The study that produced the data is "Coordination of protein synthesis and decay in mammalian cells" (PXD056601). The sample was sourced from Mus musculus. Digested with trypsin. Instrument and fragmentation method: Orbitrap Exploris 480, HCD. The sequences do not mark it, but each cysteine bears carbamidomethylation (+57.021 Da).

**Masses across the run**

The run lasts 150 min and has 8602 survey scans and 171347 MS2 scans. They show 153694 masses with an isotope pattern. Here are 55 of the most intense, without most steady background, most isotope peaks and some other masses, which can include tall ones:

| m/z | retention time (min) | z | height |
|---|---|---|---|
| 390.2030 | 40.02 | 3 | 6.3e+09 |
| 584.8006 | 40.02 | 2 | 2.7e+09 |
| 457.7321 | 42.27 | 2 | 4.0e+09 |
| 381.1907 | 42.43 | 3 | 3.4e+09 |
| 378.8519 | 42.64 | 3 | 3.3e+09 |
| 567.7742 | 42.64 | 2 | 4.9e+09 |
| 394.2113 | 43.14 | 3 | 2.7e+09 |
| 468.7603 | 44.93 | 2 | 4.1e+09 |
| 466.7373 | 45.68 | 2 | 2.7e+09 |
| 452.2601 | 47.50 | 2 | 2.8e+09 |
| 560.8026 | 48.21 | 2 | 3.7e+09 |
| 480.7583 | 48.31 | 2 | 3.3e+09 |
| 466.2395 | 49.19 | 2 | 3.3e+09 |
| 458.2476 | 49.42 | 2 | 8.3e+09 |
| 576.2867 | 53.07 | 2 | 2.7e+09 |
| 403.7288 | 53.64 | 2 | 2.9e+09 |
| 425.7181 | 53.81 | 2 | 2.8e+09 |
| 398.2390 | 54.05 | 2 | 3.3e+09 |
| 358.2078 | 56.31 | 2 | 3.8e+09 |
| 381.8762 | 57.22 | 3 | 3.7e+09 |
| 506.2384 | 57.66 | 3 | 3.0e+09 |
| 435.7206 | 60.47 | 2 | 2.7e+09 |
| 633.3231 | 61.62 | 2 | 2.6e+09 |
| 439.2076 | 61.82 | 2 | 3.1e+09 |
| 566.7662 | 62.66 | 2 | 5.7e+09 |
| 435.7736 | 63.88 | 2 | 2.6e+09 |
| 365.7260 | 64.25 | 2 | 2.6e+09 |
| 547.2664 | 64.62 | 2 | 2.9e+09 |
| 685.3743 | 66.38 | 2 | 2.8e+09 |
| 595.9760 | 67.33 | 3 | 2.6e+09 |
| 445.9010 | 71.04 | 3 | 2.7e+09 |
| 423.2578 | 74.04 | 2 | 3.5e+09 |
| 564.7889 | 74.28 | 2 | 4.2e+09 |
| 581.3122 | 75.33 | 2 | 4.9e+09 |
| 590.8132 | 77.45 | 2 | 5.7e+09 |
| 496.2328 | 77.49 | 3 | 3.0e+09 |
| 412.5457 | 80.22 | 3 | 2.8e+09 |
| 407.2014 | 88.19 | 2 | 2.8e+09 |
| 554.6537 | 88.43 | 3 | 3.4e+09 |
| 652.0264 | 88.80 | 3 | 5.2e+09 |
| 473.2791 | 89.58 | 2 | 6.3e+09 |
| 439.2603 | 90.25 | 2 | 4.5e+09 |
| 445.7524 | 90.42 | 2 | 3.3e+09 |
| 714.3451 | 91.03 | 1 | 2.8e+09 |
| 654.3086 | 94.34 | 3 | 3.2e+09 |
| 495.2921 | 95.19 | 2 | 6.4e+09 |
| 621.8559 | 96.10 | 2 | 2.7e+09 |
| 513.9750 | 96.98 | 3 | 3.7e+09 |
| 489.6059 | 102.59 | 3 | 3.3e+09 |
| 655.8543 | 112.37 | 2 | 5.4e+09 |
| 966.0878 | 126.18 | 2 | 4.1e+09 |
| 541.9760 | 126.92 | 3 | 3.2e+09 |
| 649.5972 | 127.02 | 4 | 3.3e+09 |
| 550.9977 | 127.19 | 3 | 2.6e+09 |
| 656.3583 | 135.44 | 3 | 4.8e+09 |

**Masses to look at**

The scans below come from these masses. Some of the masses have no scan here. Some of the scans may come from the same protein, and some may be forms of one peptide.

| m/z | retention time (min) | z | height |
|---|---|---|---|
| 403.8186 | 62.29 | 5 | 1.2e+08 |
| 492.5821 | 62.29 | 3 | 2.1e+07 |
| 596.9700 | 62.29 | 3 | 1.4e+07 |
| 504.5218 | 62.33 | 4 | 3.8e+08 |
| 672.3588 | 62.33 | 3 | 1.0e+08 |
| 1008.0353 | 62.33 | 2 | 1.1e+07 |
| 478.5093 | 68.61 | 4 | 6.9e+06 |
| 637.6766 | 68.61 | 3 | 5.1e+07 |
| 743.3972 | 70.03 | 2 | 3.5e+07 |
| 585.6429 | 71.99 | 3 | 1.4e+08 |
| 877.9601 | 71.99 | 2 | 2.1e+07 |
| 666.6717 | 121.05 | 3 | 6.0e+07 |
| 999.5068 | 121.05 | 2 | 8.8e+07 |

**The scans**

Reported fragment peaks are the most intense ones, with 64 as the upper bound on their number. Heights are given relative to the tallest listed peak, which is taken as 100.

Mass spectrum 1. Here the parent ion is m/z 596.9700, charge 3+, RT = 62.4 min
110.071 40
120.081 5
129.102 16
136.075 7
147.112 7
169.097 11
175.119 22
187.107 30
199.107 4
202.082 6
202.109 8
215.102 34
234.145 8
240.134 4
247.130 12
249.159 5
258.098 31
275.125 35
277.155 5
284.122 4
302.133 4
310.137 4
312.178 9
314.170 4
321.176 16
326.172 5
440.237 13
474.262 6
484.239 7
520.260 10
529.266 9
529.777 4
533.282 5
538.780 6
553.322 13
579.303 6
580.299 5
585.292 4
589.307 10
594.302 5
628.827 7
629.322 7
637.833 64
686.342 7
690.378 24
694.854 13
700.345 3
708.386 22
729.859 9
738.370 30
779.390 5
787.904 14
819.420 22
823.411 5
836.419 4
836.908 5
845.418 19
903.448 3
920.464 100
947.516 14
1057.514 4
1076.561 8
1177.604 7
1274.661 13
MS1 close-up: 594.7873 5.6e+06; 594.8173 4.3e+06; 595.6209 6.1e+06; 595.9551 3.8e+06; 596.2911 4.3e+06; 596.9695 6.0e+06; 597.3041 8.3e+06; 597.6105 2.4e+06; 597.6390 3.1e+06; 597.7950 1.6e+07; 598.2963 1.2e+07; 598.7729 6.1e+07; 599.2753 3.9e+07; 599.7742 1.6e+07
Ranking:
* VDVSNPTEKEHLQHR	firm, 99%
From: Metalloreductase STEAP3 (Steap3, Q8CI59)
What each peak is: 637.833 -> y10^2, 110.071 -> H immonium, 215.102 -> b2, 187.107 -> a2, 738.370 -> y12^2, 690.378 -> y5, 175.119 -> y1, 819.420 -> y6, 845.418 -> y14^2, 787.904 -> y13^2, 947.516 -> y7, 553.322 -> y4, 694.854 -> y11^2, 440.237 -> y3, 1274.661 -> y10, 589.307 -> y9^2, 312.178 -> y2, 729.859 -> y12-17^2, 1076.561 -> y8, 629.322 -> y10-17^2, 628.827 -> y10-18^2, 686.342 -> y11-17^2, 1177.604 -> y9, 202.082 -> int SN, 538.780 -> y8^2, 474.262 -> y7^2, 836.908 -> y14-17^2, 779.390 -> y13-17^2, 580.299 -> y9-18^2, 314.170 -> b3, 284.122 -> int DVS-18, 199.107 -> int PT, 529.777 -> y8-18^2, 836.419 -> y14-18^2, 302.133 -> int DVS

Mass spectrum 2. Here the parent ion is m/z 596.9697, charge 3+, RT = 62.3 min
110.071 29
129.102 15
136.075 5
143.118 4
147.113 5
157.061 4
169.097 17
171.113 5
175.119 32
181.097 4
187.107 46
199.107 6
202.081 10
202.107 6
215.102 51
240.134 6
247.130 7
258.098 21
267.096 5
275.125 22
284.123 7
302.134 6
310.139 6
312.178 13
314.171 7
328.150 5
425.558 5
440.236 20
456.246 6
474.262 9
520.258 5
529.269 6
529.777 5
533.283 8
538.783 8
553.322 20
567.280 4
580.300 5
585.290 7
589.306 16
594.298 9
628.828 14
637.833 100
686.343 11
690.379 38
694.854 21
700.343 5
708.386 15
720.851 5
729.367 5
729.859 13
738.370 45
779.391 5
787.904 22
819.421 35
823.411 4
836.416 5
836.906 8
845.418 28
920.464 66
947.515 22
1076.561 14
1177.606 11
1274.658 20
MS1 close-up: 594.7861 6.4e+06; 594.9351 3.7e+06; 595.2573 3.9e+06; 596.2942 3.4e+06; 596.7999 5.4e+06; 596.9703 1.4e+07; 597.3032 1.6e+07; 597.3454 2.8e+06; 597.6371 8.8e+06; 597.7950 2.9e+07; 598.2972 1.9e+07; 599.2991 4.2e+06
Same precursor as scan 1 and at about the same time. Recurring here: that scan's y9, y9^2, y10, y10^2, y11^2, y12^2, y13^2 and y14^2.
Ranking:
* VDVSNPTEKEHLQHR	firm, 99%
From: Metalloreductase STEAP3 (Steap3, Q8CI59)
What each peak is: 637.833 -> y10^2, 215.102 -> b2, 187.107 -> a2, 738.370 -> y12^2, 690.379 -> y5, 819.421 -> y6, 175.119 -> y1, 110.071 -> H immonium, 845.418 -> y14^2, 947.515 -> y7, 787.904 -> y13^2, 694.854 -> y11^2, 440.236 -> y3, 1274.658 -> y10, 553.322 -> y4, 589.306 -> y9^2, 1076.561 -> y8, 628.828 -> y10-18^2, 312.178 -> y2, 729.859 -> y12-17^2, 686.343 -> y11-17^2, 1177.606 -> y9, 202.081 -> int SN, 474.262 -> y7^2, 538.783 -> y8^2, 836.906 -> y14-17^2, 585.290 -> int PTEKE, 314.171 -> b3, 284.123 -> int DVS-18, 310.139 -> int PTE-18, 302.134 -> int DVS, 456.246 -> int PTEK, 199.107 -> int PT, 529.777 -> y8-18^2, 328.150 -> int PTE, 779.391 -> y13-17^2, 729.367 -> y12-18^2, 580.300 -> y9-18^2, 171.113 -> int PT-28, 836.416 -> y14-18^2, 181.097 -> int PT-18

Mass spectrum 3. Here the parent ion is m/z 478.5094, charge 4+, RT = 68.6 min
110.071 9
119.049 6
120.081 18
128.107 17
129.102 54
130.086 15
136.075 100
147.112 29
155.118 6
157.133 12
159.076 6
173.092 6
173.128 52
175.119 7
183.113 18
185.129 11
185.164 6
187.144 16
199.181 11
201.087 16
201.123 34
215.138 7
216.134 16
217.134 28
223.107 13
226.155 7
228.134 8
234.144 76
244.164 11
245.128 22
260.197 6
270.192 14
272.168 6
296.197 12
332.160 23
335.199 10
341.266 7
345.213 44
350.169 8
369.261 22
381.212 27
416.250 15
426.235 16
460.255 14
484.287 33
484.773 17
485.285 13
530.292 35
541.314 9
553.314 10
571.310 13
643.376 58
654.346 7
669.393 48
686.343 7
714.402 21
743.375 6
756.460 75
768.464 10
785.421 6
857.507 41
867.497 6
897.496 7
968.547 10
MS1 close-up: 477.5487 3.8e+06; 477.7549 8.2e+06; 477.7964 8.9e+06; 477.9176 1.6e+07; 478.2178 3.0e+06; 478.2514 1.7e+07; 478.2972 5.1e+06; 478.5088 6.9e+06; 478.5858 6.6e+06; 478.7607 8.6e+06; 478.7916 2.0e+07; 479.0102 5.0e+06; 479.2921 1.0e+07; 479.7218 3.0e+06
Ranking:
* RLVDSDGSLAEVPKEAPK	firm, 99%
From: Metalloreductase STEAP3 (Steap3, Q8CI59)
What each peak is: 129.102 -> y1-18, 669.393 -> y6, 484.287 -> b4, 147.112 -> y1, 369.261 -> b3, 484.773 -> y9^2, 426.235 -> y4-18, 130.086 -> y1-17, 270.192 -> b2, 244.164 -> y2, 768.464 -> y7, 553.314 -> b5-18, 968.547 -> y9, 335.199 -> y6^2, 541.314 -> y10^2, 226.155 -> y2-18, 341.266 -> a3, 897.496 -> y8, 686.343 -> b6, 743.375 -> b7

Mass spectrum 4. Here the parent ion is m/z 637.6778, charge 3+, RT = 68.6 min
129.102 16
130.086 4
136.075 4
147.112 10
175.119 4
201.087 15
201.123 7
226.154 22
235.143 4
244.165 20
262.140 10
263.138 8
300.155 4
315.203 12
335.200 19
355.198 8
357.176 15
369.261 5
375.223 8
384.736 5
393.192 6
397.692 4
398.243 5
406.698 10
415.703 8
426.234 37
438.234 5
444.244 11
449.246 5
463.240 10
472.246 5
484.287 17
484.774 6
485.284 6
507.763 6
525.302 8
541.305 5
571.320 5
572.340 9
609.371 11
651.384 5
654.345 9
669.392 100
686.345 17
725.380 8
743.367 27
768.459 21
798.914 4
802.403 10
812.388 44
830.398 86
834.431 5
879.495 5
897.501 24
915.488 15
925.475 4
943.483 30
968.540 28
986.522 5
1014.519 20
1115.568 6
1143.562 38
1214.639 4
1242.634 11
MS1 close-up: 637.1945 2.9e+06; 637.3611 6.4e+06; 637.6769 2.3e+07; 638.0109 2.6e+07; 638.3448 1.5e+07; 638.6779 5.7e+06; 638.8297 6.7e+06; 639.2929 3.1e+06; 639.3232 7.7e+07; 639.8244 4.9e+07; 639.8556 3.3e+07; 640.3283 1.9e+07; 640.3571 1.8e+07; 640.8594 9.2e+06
The same neutral mass as scan 3, at another charge and at about the same time. Shared peaks include that scan's y1, y2, y6, y6^2, y7, y8, y9 and y9^2.
Ranking:
* RLVDSDGSLAEVPKEAPK	firm, 99%
From: Metalloreductase STEAP3 (Steap3, Q8CI59)
What each peak is: 669.392 -> y6, 830.398 -> b8, 812.388 -> b8-18, 1143.562 -> b11, 426.234 -> y4-18, 943.483 -> b9, 968.540 -> y9, 743.367 -> b7, 897.501 -> y8, 226.154 -> y2-18, 768.459 -> y7, 244.165 -> y2, 1014.519 -> b10, 335.200 -> y6^2, 484.287 -> b4, 686.345 -> b6, 129.102 -> y1-18, 201.087 -> int AE, 915.488 -> a9, 315.203 -> y3, 1242.634 -> b12, 444.244 -> y4, 463.240 -> b9-18^2, 802.403 -> a8, 406.698 -> b8-18^2, 147.112 -> y1, 572.340 -> y5, 415.703 -> b8^2, 355.198 -> int PKE, 201.123 -> int SL, 507.763 -> b10^2, 1115.568 -> a11, 484.774 -> y9^2, 369.261 -> b3, 472.246 -> b9^2, 879.495 -> y8-18, 384.736 -> y7^2, 834.431 -> b16^2, 651.384 -> y6-18, 571.320 -> b5, 986.522 -> a10, 1214.639 -> a12, 300.155 -> int AEV, 925.475 -> b9-18, 130.086 -> y1-17, 798.914 -> b15^2

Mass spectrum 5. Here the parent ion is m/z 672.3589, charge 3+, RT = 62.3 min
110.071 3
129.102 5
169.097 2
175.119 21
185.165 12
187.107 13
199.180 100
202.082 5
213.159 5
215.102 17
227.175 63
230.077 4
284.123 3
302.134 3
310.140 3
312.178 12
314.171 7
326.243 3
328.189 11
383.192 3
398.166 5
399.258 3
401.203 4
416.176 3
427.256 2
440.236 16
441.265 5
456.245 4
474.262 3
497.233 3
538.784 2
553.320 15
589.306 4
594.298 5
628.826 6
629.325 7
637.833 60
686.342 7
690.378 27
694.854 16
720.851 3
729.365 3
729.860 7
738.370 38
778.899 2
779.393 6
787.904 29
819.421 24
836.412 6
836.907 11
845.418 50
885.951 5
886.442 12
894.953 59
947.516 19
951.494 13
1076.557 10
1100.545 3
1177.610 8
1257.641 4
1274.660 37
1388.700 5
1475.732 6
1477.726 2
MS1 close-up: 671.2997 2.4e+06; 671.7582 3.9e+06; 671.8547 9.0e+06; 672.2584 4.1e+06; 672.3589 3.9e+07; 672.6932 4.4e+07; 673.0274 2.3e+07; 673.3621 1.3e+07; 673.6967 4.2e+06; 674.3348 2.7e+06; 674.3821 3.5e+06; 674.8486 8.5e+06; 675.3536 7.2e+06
Compared with scan 1, this peptide measures about 226.17 Da heavier. Recurring here: that scan's y9, y9^2, y10, y10^2, y11^2, y12^2, y13^2 and y14^2. Shifted by that mass: scan 1's b2 to 441.265 (b4 here).
Ranking:
* ILVDVSNPTEKEHLQHR	firm, 99%
From: Metalloreductase STEAP3 (Steap3, Q8CI59)
What each peak is: 199.180 -> a2, 227.175 -> b2, 637.833 -> y10^2, 894.953 -> y15^2, 845.418 -> y14^2, 738.370 -> y12^2, 1274.660 -> y10, 787.904 -> y13^2, 690.378 -> y5, 819.421 -> y6, 175.119 -> y1, 947.516 -> y7, 215.102 -> int VD, 694.854 -> y11^2, 440.236 -> y3, 553.320 -> y4, 187.107 -> int VS, 951.494 -> y16^2, 185.165 -> int LV-28, 312.178 -> y2, 886.442 -> y15-17^2, 328.189 -> int LVD, 836.907 -> y14-17^2, 1076.557 -> y8, 1177.610 -> y9, 686.342 -> y11-17^2, 729.860 -> y12-17^2, 314.171 -> int VDV, 629.325 -> y10-17^2, 628.826 -> y10-18^2, 779.393 -> y13-17^2, 836.412 -> y14-18^2, 1475.732 -> y12, 213.159 -> int LV, 1388.700 -> y11, 441.265 -> b4, 202.082 -> int SN, 885.951 -> y15-18^2, 456.245 -> int PTEK, 1257.641 -> y10-17, 589.306 -> y9^2, 401.203 -> int VDVS, 284.123 -> int DVS-18, 302.134 -> int DVS, 474.262 -> y7^2, 110.071 -> H immonium, 729.365 -> y12-18^2, 416.176 -> int DVSN, 326.243 -> b3, 778.899 -> y13-18^2, 538.784 -> y8^2, 427.256 -> int LVDV, 169.097 -> int VS-18

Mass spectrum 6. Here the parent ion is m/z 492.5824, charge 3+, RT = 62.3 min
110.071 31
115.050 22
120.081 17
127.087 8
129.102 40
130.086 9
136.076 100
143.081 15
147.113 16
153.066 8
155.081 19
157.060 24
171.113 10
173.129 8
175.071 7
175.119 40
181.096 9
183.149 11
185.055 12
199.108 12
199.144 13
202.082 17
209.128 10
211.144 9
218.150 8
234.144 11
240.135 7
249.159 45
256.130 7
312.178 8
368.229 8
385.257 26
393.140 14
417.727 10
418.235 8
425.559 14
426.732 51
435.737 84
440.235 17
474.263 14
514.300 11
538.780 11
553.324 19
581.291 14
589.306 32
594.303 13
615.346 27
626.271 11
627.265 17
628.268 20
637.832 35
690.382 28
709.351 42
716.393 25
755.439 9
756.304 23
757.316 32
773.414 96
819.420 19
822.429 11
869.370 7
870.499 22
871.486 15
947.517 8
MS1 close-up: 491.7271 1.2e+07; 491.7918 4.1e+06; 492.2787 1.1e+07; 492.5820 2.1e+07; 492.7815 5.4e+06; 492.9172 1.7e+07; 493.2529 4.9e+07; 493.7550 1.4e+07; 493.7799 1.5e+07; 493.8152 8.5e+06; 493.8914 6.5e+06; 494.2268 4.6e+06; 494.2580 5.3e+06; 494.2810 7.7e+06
Compared with scan 2, the neutral mass is about 313.16 Da lighter. The two peak together, so the shorter may have broken off the longer in the ion source. Shared peaks include scan 2's y4, y5, y6, y7, y7^2, y8^2, y9^2 and y10^2.
Ranking:
* SNPTEKEHLQHR	firm, 99%
From: Metalloreductase STEAP3 (Steap3, Q8CI59)
What each peak is: 175.119 -> y1, 637.832 -> y10^2, 589.306 -> y9^2, 110.071 -> H immonium, 690.382 -> y5, 819.420 -> y6, 553.324 -> y4, 440.235 -> y3, 202.082 -> b2, 474.263 -> y7^2, 425.559 -> y10^3, 185.055 -> b2-17, 538.780 -> y8^2, 312.178 -> y2, 947.517 -> y7

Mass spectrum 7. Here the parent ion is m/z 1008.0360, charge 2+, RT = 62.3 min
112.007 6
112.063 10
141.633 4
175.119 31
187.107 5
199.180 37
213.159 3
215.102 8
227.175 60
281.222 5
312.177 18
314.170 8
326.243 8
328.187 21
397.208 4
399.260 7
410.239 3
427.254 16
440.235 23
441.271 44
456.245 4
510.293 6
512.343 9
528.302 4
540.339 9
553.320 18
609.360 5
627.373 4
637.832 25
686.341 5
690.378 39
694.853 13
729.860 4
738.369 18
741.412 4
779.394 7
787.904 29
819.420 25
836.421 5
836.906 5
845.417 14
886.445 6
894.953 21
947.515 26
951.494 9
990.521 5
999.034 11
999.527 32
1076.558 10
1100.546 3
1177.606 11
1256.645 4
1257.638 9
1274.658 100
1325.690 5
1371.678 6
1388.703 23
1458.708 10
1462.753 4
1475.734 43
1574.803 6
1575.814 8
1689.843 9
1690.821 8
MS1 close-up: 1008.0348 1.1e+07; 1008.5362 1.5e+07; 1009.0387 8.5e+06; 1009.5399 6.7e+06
The same neutral mass as scan 5, at another charge and at about the same time. The peaks in common include that scan's y11, y11^2, y12, y12^2, y13^2, y14^2, y15^2 and y16^2.
Ranking:
* ILVDVSNPTEKEHLQHR	firm, 99%
From: Metalloreductase STEAP3 (Steap3, Q8CI59)
What each peak is: 1274.658 -> y10, 227.175 -> b2, 441.271 -> b4, 1475.734 -> y12, 690.378 -> y5, 199.180 -> a2, 999.527 -> precursor-17^2, 175.119 -> y1, 787.904 -> y13^2, 947.515 -> y7, 637.832 -> y10^2, 819.420 -> y6, 1388.703 -> y11, 440.235 -> y3, 328.187 -> int LVD, 894.953 -> y15^2, 553.320 -> y4, 738.369 -> y12^2, 312.177 -> y2, 427.254 -> int LVDV, 845.417 -> y14^2, 694.853 -> y11^2, 1177.606 -> y9, 999.034 -> precursor-18^2, 1076.558 -> y8, 1458.708 -> y12-17, 951.494 -> y16^2, 540.339 -> b5, 512.343 -> a5, 1257.638 -> y10-17, 215.102 -> int VD, 314.170 -> int VDV, 326.243 -> b3, 1575.814 -> y13 isotope, 779.394 -> y13-17^2, 1371.678 -> y11-17, 886.445 -> y15-17^2, 1574.803 -> y13, 187.107 -> int VS, 686.341 -> y11-17^2, 1325.690 -> b12, 836.906 -> y14-17^2, 609.360 -> b6-18, 741.412 -> b7, 627.373 -> b6, 729.860 -> y12-17^2, 1256.645 -> y10-18, 456.245 -> int PTEK, 1462.753 -> b13, 213.159 -> int LV

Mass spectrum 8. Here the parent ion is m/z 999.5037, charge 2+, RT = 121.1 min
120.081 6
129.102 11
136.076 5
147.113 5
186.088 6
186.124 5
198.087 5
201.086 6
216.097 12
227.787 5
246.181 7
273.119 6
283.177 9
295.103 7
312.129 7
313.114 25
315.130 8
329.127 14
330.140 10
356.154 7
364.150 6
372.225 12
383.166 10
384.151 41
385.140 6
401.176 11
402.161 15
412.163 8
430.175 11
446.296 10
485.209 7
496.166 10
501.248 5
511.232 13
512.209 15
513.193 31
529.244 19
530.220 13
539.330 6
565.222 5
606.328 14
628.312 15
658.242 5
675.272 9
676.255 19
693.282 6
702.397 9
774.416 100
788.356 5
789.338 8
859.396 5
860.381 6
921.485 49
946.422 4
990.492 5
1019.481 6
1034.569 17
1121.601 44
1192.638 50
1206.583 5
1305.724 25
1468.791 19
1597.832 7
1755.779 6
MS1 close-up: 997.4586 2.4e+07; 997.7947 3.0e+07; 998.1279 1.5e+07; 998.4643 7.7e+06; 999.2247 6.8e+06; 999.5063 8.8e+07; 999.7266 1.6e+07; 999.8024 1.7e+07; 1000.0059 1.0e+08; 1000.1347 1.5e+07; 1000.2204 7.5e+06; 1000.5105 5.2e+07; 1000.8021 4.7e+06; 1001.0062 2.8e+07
Ranking:
* QSNAEYLASLFPACTVVK	firm, 99%
From: Metalloreductase STEAP3 (Steap3, Q8CI59)
What each peak is: 774.416 -> y7, 1192.638 -> y11, 921.485 -> y8, 1121.601 -> y10, 384.151 -> b4-17, 513.193 -> b5-17, 313.114 -> b3-17, 1305.724 -> y12, 1468.791 -> y13, 676.255 -> b6-17, 529.244 -> int PACTV, 1034.569 -> y9, 512.209 -> b5-18, 402.161 -> int SNAE, 628.312 -> int PACTVV, 329.127 -> int PAC, 606.328 -> y5, 530.220 -> b5, 216.097 -> b2, 430.175 -> int PACT, 401.176 -> b4, 129.102 -> y1-18, 330.140 -> b3, 383.166 -> b4-18, 446.296 -> y4, 675.272 -> b6-18, 315.130 -> int NAE, 789.338 -> b7-17, 1597.832 -> y14, 312.129 -> b3-18, 246.181 -> y2, 693.282 -> b6, 860.381 -> b8-17, 120.081 -> F immonium, 273.119 -> int SNA, 364.150 -> int AEY, 201.086 -> int AE, 186.088 -> int NA, 198.087 -> b2-18, 1206.583 -> b11-18, 788.356 -> b7-18, 859.396 -> b8-18, 990.492 -> precursor-18^2, 136.076 -> Y immonium, 147.113 -> y1, 946.422 -> b9-18

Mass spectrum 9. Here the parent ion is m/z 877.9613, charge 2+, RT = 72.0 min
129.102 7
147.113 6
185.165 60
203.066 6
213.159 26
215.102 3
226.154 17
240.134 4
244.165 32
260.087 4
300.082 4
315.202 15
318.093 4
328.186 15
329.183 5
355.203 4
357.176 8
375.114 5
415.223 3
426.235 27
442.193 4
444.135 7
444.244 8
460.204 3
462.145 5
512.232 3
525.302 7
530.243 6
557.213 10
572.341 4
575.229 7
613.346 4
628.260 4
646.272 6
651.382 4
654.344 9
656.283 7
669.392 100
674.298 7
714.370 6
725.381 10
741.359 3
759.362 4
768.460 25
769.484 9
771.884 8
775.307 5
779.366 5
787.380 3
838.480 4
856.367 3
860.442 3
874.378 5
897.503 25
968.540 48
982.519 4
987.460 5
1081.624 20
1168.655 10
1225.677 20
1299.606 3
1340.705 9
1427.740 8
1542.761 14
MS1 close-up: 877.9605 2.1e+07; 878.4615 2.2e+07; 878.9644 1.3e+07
Relative to scan 3, the neutral mass is about 156.10 Da lighter. Recurring here: that scan's y1, y2, y6, y7, y8 and y9. Shifted by that mass: that scan's b3 to 213.159 (b2 here), b4 to 328.186 (b3 here), b6 to 530.243 (b5 here).
Ranking:
* LVDSDGSLAEVPKEAPK	firm, 99%
From: Metalloreductase STEAP3 (Steap3, Q8CI59)
What each peak is: 669.392 -> y6, 185.165 -> a2, 968.540 -> y9, 244.165 -> y2, 426.235 -> y4-18, 213.159 -> b2, 897.503 -> y8, 768.460 -> y7, 1225.677 -> y12, 1081.624 -> y10, 226.154 -> y2-18, 328.186 -> b3, 315.202 -> y3, 1542.761 -> y15, 1168.655 -> y11, 1340.705 -> y13, 444.244 -> y4, 1427.740 -> y14, 771.884 -> y15^2, 656.283 -> b7-18, 129.102 -> y1-18, 674.298 -> b7, 203.066 -> int DS, 530.243 -> b5, 714.370 -> y14^2, 147.113 -> y1, 375.114 -> int DSDG, 987.460 -> b10, 329.183 -> int KEA, 260.087 -> int SDG, 651.382 -> y6-18, 572.341 -> y5, 300.082 -> int DSD-18, 613.346 -> y12^2, 318.093 -> int DSD, 512.232 -> b5-18, 787.380 -> b8, 215.102 -> int VD, 415.223 -> b4

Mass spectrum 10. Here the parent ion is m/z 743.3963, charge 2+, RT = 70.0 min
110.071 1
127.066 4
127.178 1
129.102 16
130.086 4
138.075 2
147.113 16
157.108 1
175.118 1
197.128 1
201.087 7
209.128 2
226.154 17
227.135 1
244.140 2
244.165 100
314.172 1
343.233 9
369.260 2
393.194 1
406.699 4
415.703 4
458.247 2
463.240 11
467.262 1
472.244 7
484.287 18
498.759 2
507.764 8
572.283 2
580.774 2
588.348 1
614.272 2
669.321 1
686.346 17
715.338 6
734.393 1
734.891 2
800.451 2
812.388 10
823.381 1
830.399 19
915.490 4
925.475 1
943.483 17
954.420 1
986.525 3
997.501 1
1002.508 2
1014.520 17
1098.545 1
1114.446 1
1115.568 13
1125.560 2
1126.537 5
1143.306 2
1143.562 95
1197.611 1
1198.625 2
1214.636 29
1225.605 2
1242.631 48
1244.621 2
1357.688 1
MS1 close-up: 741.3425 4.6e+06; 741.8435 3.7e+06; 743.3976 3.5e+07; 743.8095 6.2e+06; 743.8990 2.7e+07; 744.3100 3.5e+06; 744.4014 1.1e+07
Against scan 3, this peptide measures about 425.23 Da lighter. The peaks in common include scan 3's b3, b4, b6, y1 and y2. Moved by the same mass: scan 3's y7 to 343.233 (y3 here).
Ranking:
* RLVDSDGSLAEVPK	firm, 99%
From: Metalloreductase STEAP3 (Steap3, Q8CI59)
What each peak is: 244.165 -> y2, 1143.562 -> b11, 1242.631 -> b12, 1214.636 -> a12, 830.399 -> b8, 484.287 -> b4, 686.346 -> b6, 943.483 -> b9, 226.154 -> y2-18, 1014.520 -> b10, 147.113 -> y1, 129.102 -> y1-18, 1115.568 -> a11, 463.240 -> b9-18^2, 812.388 -> b8-18, 343.233 -> y3, 507.764 -> b10^2, 201.087 -> int AE, 472.244 -> b9^2, 1126.537 -> b11-17, 406.699 -> b8-18^2, 130.086 -> y1-17, 915.490 -> a9, 415.703 -> b8^2, 986.525 -> a10, 572.283 -> b11^2, 1002.508 -> y10, 800.451 -> y8, 734.891 -> precursor-17^2, 458.247 -> y9^2, 369.260 -> b3, 498.759 -> b10-18^2, 1225.605 -> b12-17, 1125.560 -> b11-18, 925.475 -> b9-18, 734.393 -> precursor-18^2, 314.172 -> int LAE, 467.262 -> b4-17, 669.321 -> b6-17, 197.128 -> int VP, 997.501 -> b10-17

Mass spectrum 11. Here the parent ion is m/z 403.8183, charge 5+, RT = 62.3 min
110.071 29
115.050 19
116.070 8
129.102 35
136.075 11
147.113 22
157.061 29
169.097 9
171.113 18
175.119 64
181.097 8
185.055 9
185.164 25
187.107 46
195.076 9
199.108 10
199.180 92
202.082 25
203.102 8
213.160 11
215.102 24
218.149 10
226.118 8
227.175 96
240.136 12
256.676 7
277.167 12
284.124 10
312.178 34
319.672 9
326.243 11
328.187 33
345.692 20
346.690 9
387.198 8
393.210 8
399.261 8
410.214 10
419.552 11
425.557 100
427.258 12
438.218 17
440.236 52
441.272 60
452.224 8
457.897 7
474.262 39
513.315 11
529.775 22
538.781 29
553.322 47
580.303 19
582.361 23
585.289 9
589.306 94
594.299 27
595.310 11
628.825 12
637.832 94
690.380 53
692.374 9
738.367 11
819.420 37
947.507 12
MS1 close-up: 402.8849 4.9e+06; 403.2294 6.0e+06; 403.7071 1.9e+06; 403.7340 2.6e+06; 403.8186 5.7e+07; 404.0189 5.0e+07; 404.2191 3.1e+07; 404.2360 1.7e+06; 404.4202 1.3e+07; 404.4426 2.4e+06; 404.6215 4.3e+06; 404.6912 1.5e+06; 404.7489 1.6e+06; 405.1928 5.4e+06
The same neutral mass as scan 5, at another charge and at about the same time. Shared peaks include scan 5's y5, y6, y7, y7^2, y8^2, y9^2, y10^2 and y12^2.
Ranking:
* ILVDVSNPTEKEHLQHR	firm, 99%
From: Metalloreductase STEAP3 (Steap3, Q8CI59)
What each peak is: 425.557 -> y10^3, 227.175 -> b2, 589.306 -> y9^2, 637.832 -> y10^2, 199.180 -> a2, 175.119 -> y1, 441.272 -> b4, 690.380 -> y5, 440.236 -> y3, 553.322 -> y4, 187.107 -> int VS, 474.262 -> y7^2, 819.420 -> y6, 312.178 -> y2, 328.187 -> int LVD, 538.781 -> y8^2, 110.071 -> H immonium, 185.164 -> int LV-28, 202.082 -> int SN, 215.102 -> int VD, 529.775 -> y8-18^2, 345.692 -> y5^2, 580.303 -> y9-18^2, 171.113 -> int PT-28, 628.825 -> y10-18^2, 947.507 -> y7, 277.167 -> y4^2, 427.258 -> int LVDV, 213.160 -> int LV, 326.243 -> b3, 738.367 -> y12^2, 410.214 -> y6^2, 199.108 -> int PT, 169.097 -> int VS-18, 585.289 -> int PTEKE, 393.210 -> y9^3, 181.097 -> int PT-18

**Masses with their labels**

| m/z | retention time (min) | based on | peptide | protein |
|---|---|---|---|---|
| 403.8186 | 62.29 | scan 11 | ILVDVSNPTEKEHLQHR | Steap3 |
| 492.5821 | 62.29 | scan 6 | SNPTEKEHLQHR | Steap3 |
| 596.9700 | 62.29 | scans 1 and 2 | VDVSNPTEKEHLQHR | Steap3 |
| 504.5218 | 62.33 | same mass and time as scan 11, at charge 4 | ILVDVSNPTEKEHLQHR | Steap3 |
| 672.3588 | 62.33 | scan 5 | ILVDVSNPTEKEHLQHR | Steap3 |
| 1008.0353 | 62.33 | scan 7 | ILVDVSNPTEKEHLQHR | Steap3 |
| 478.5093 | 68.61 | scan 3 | RLVDSDGSLAEVPKEAPK | Steap3 |
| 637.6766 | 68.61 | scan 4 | RLVDSDGSLAEVPKEAPK | Steap3 |
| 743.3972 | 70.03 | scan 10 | RLVDSDGSLAEVPK | Steap3 |
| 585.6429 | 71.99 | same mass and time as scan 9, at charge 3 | LVDSDGSLAEVPKEAPK | Steap3 |
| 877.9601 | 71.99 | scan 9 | LVDSDGSLAEVPKEAPK | Steap3 |
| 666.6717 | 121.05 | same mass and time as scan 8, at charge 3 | QSNAEYLASLFPACTVVK | Steap3 |
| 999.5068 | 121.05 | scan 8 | QSNAEYLASLFPACTVVK | Steap3 |

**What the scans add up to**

- Scans 1, 2, 3, 4, 5, 6, 7, 8, 9, 10 and 11: 7 peptides of Metalloreductase STEAP3 (Steap3, Q8CI59). These scans cover residues 13-30 and 110-144 of its 488 residues.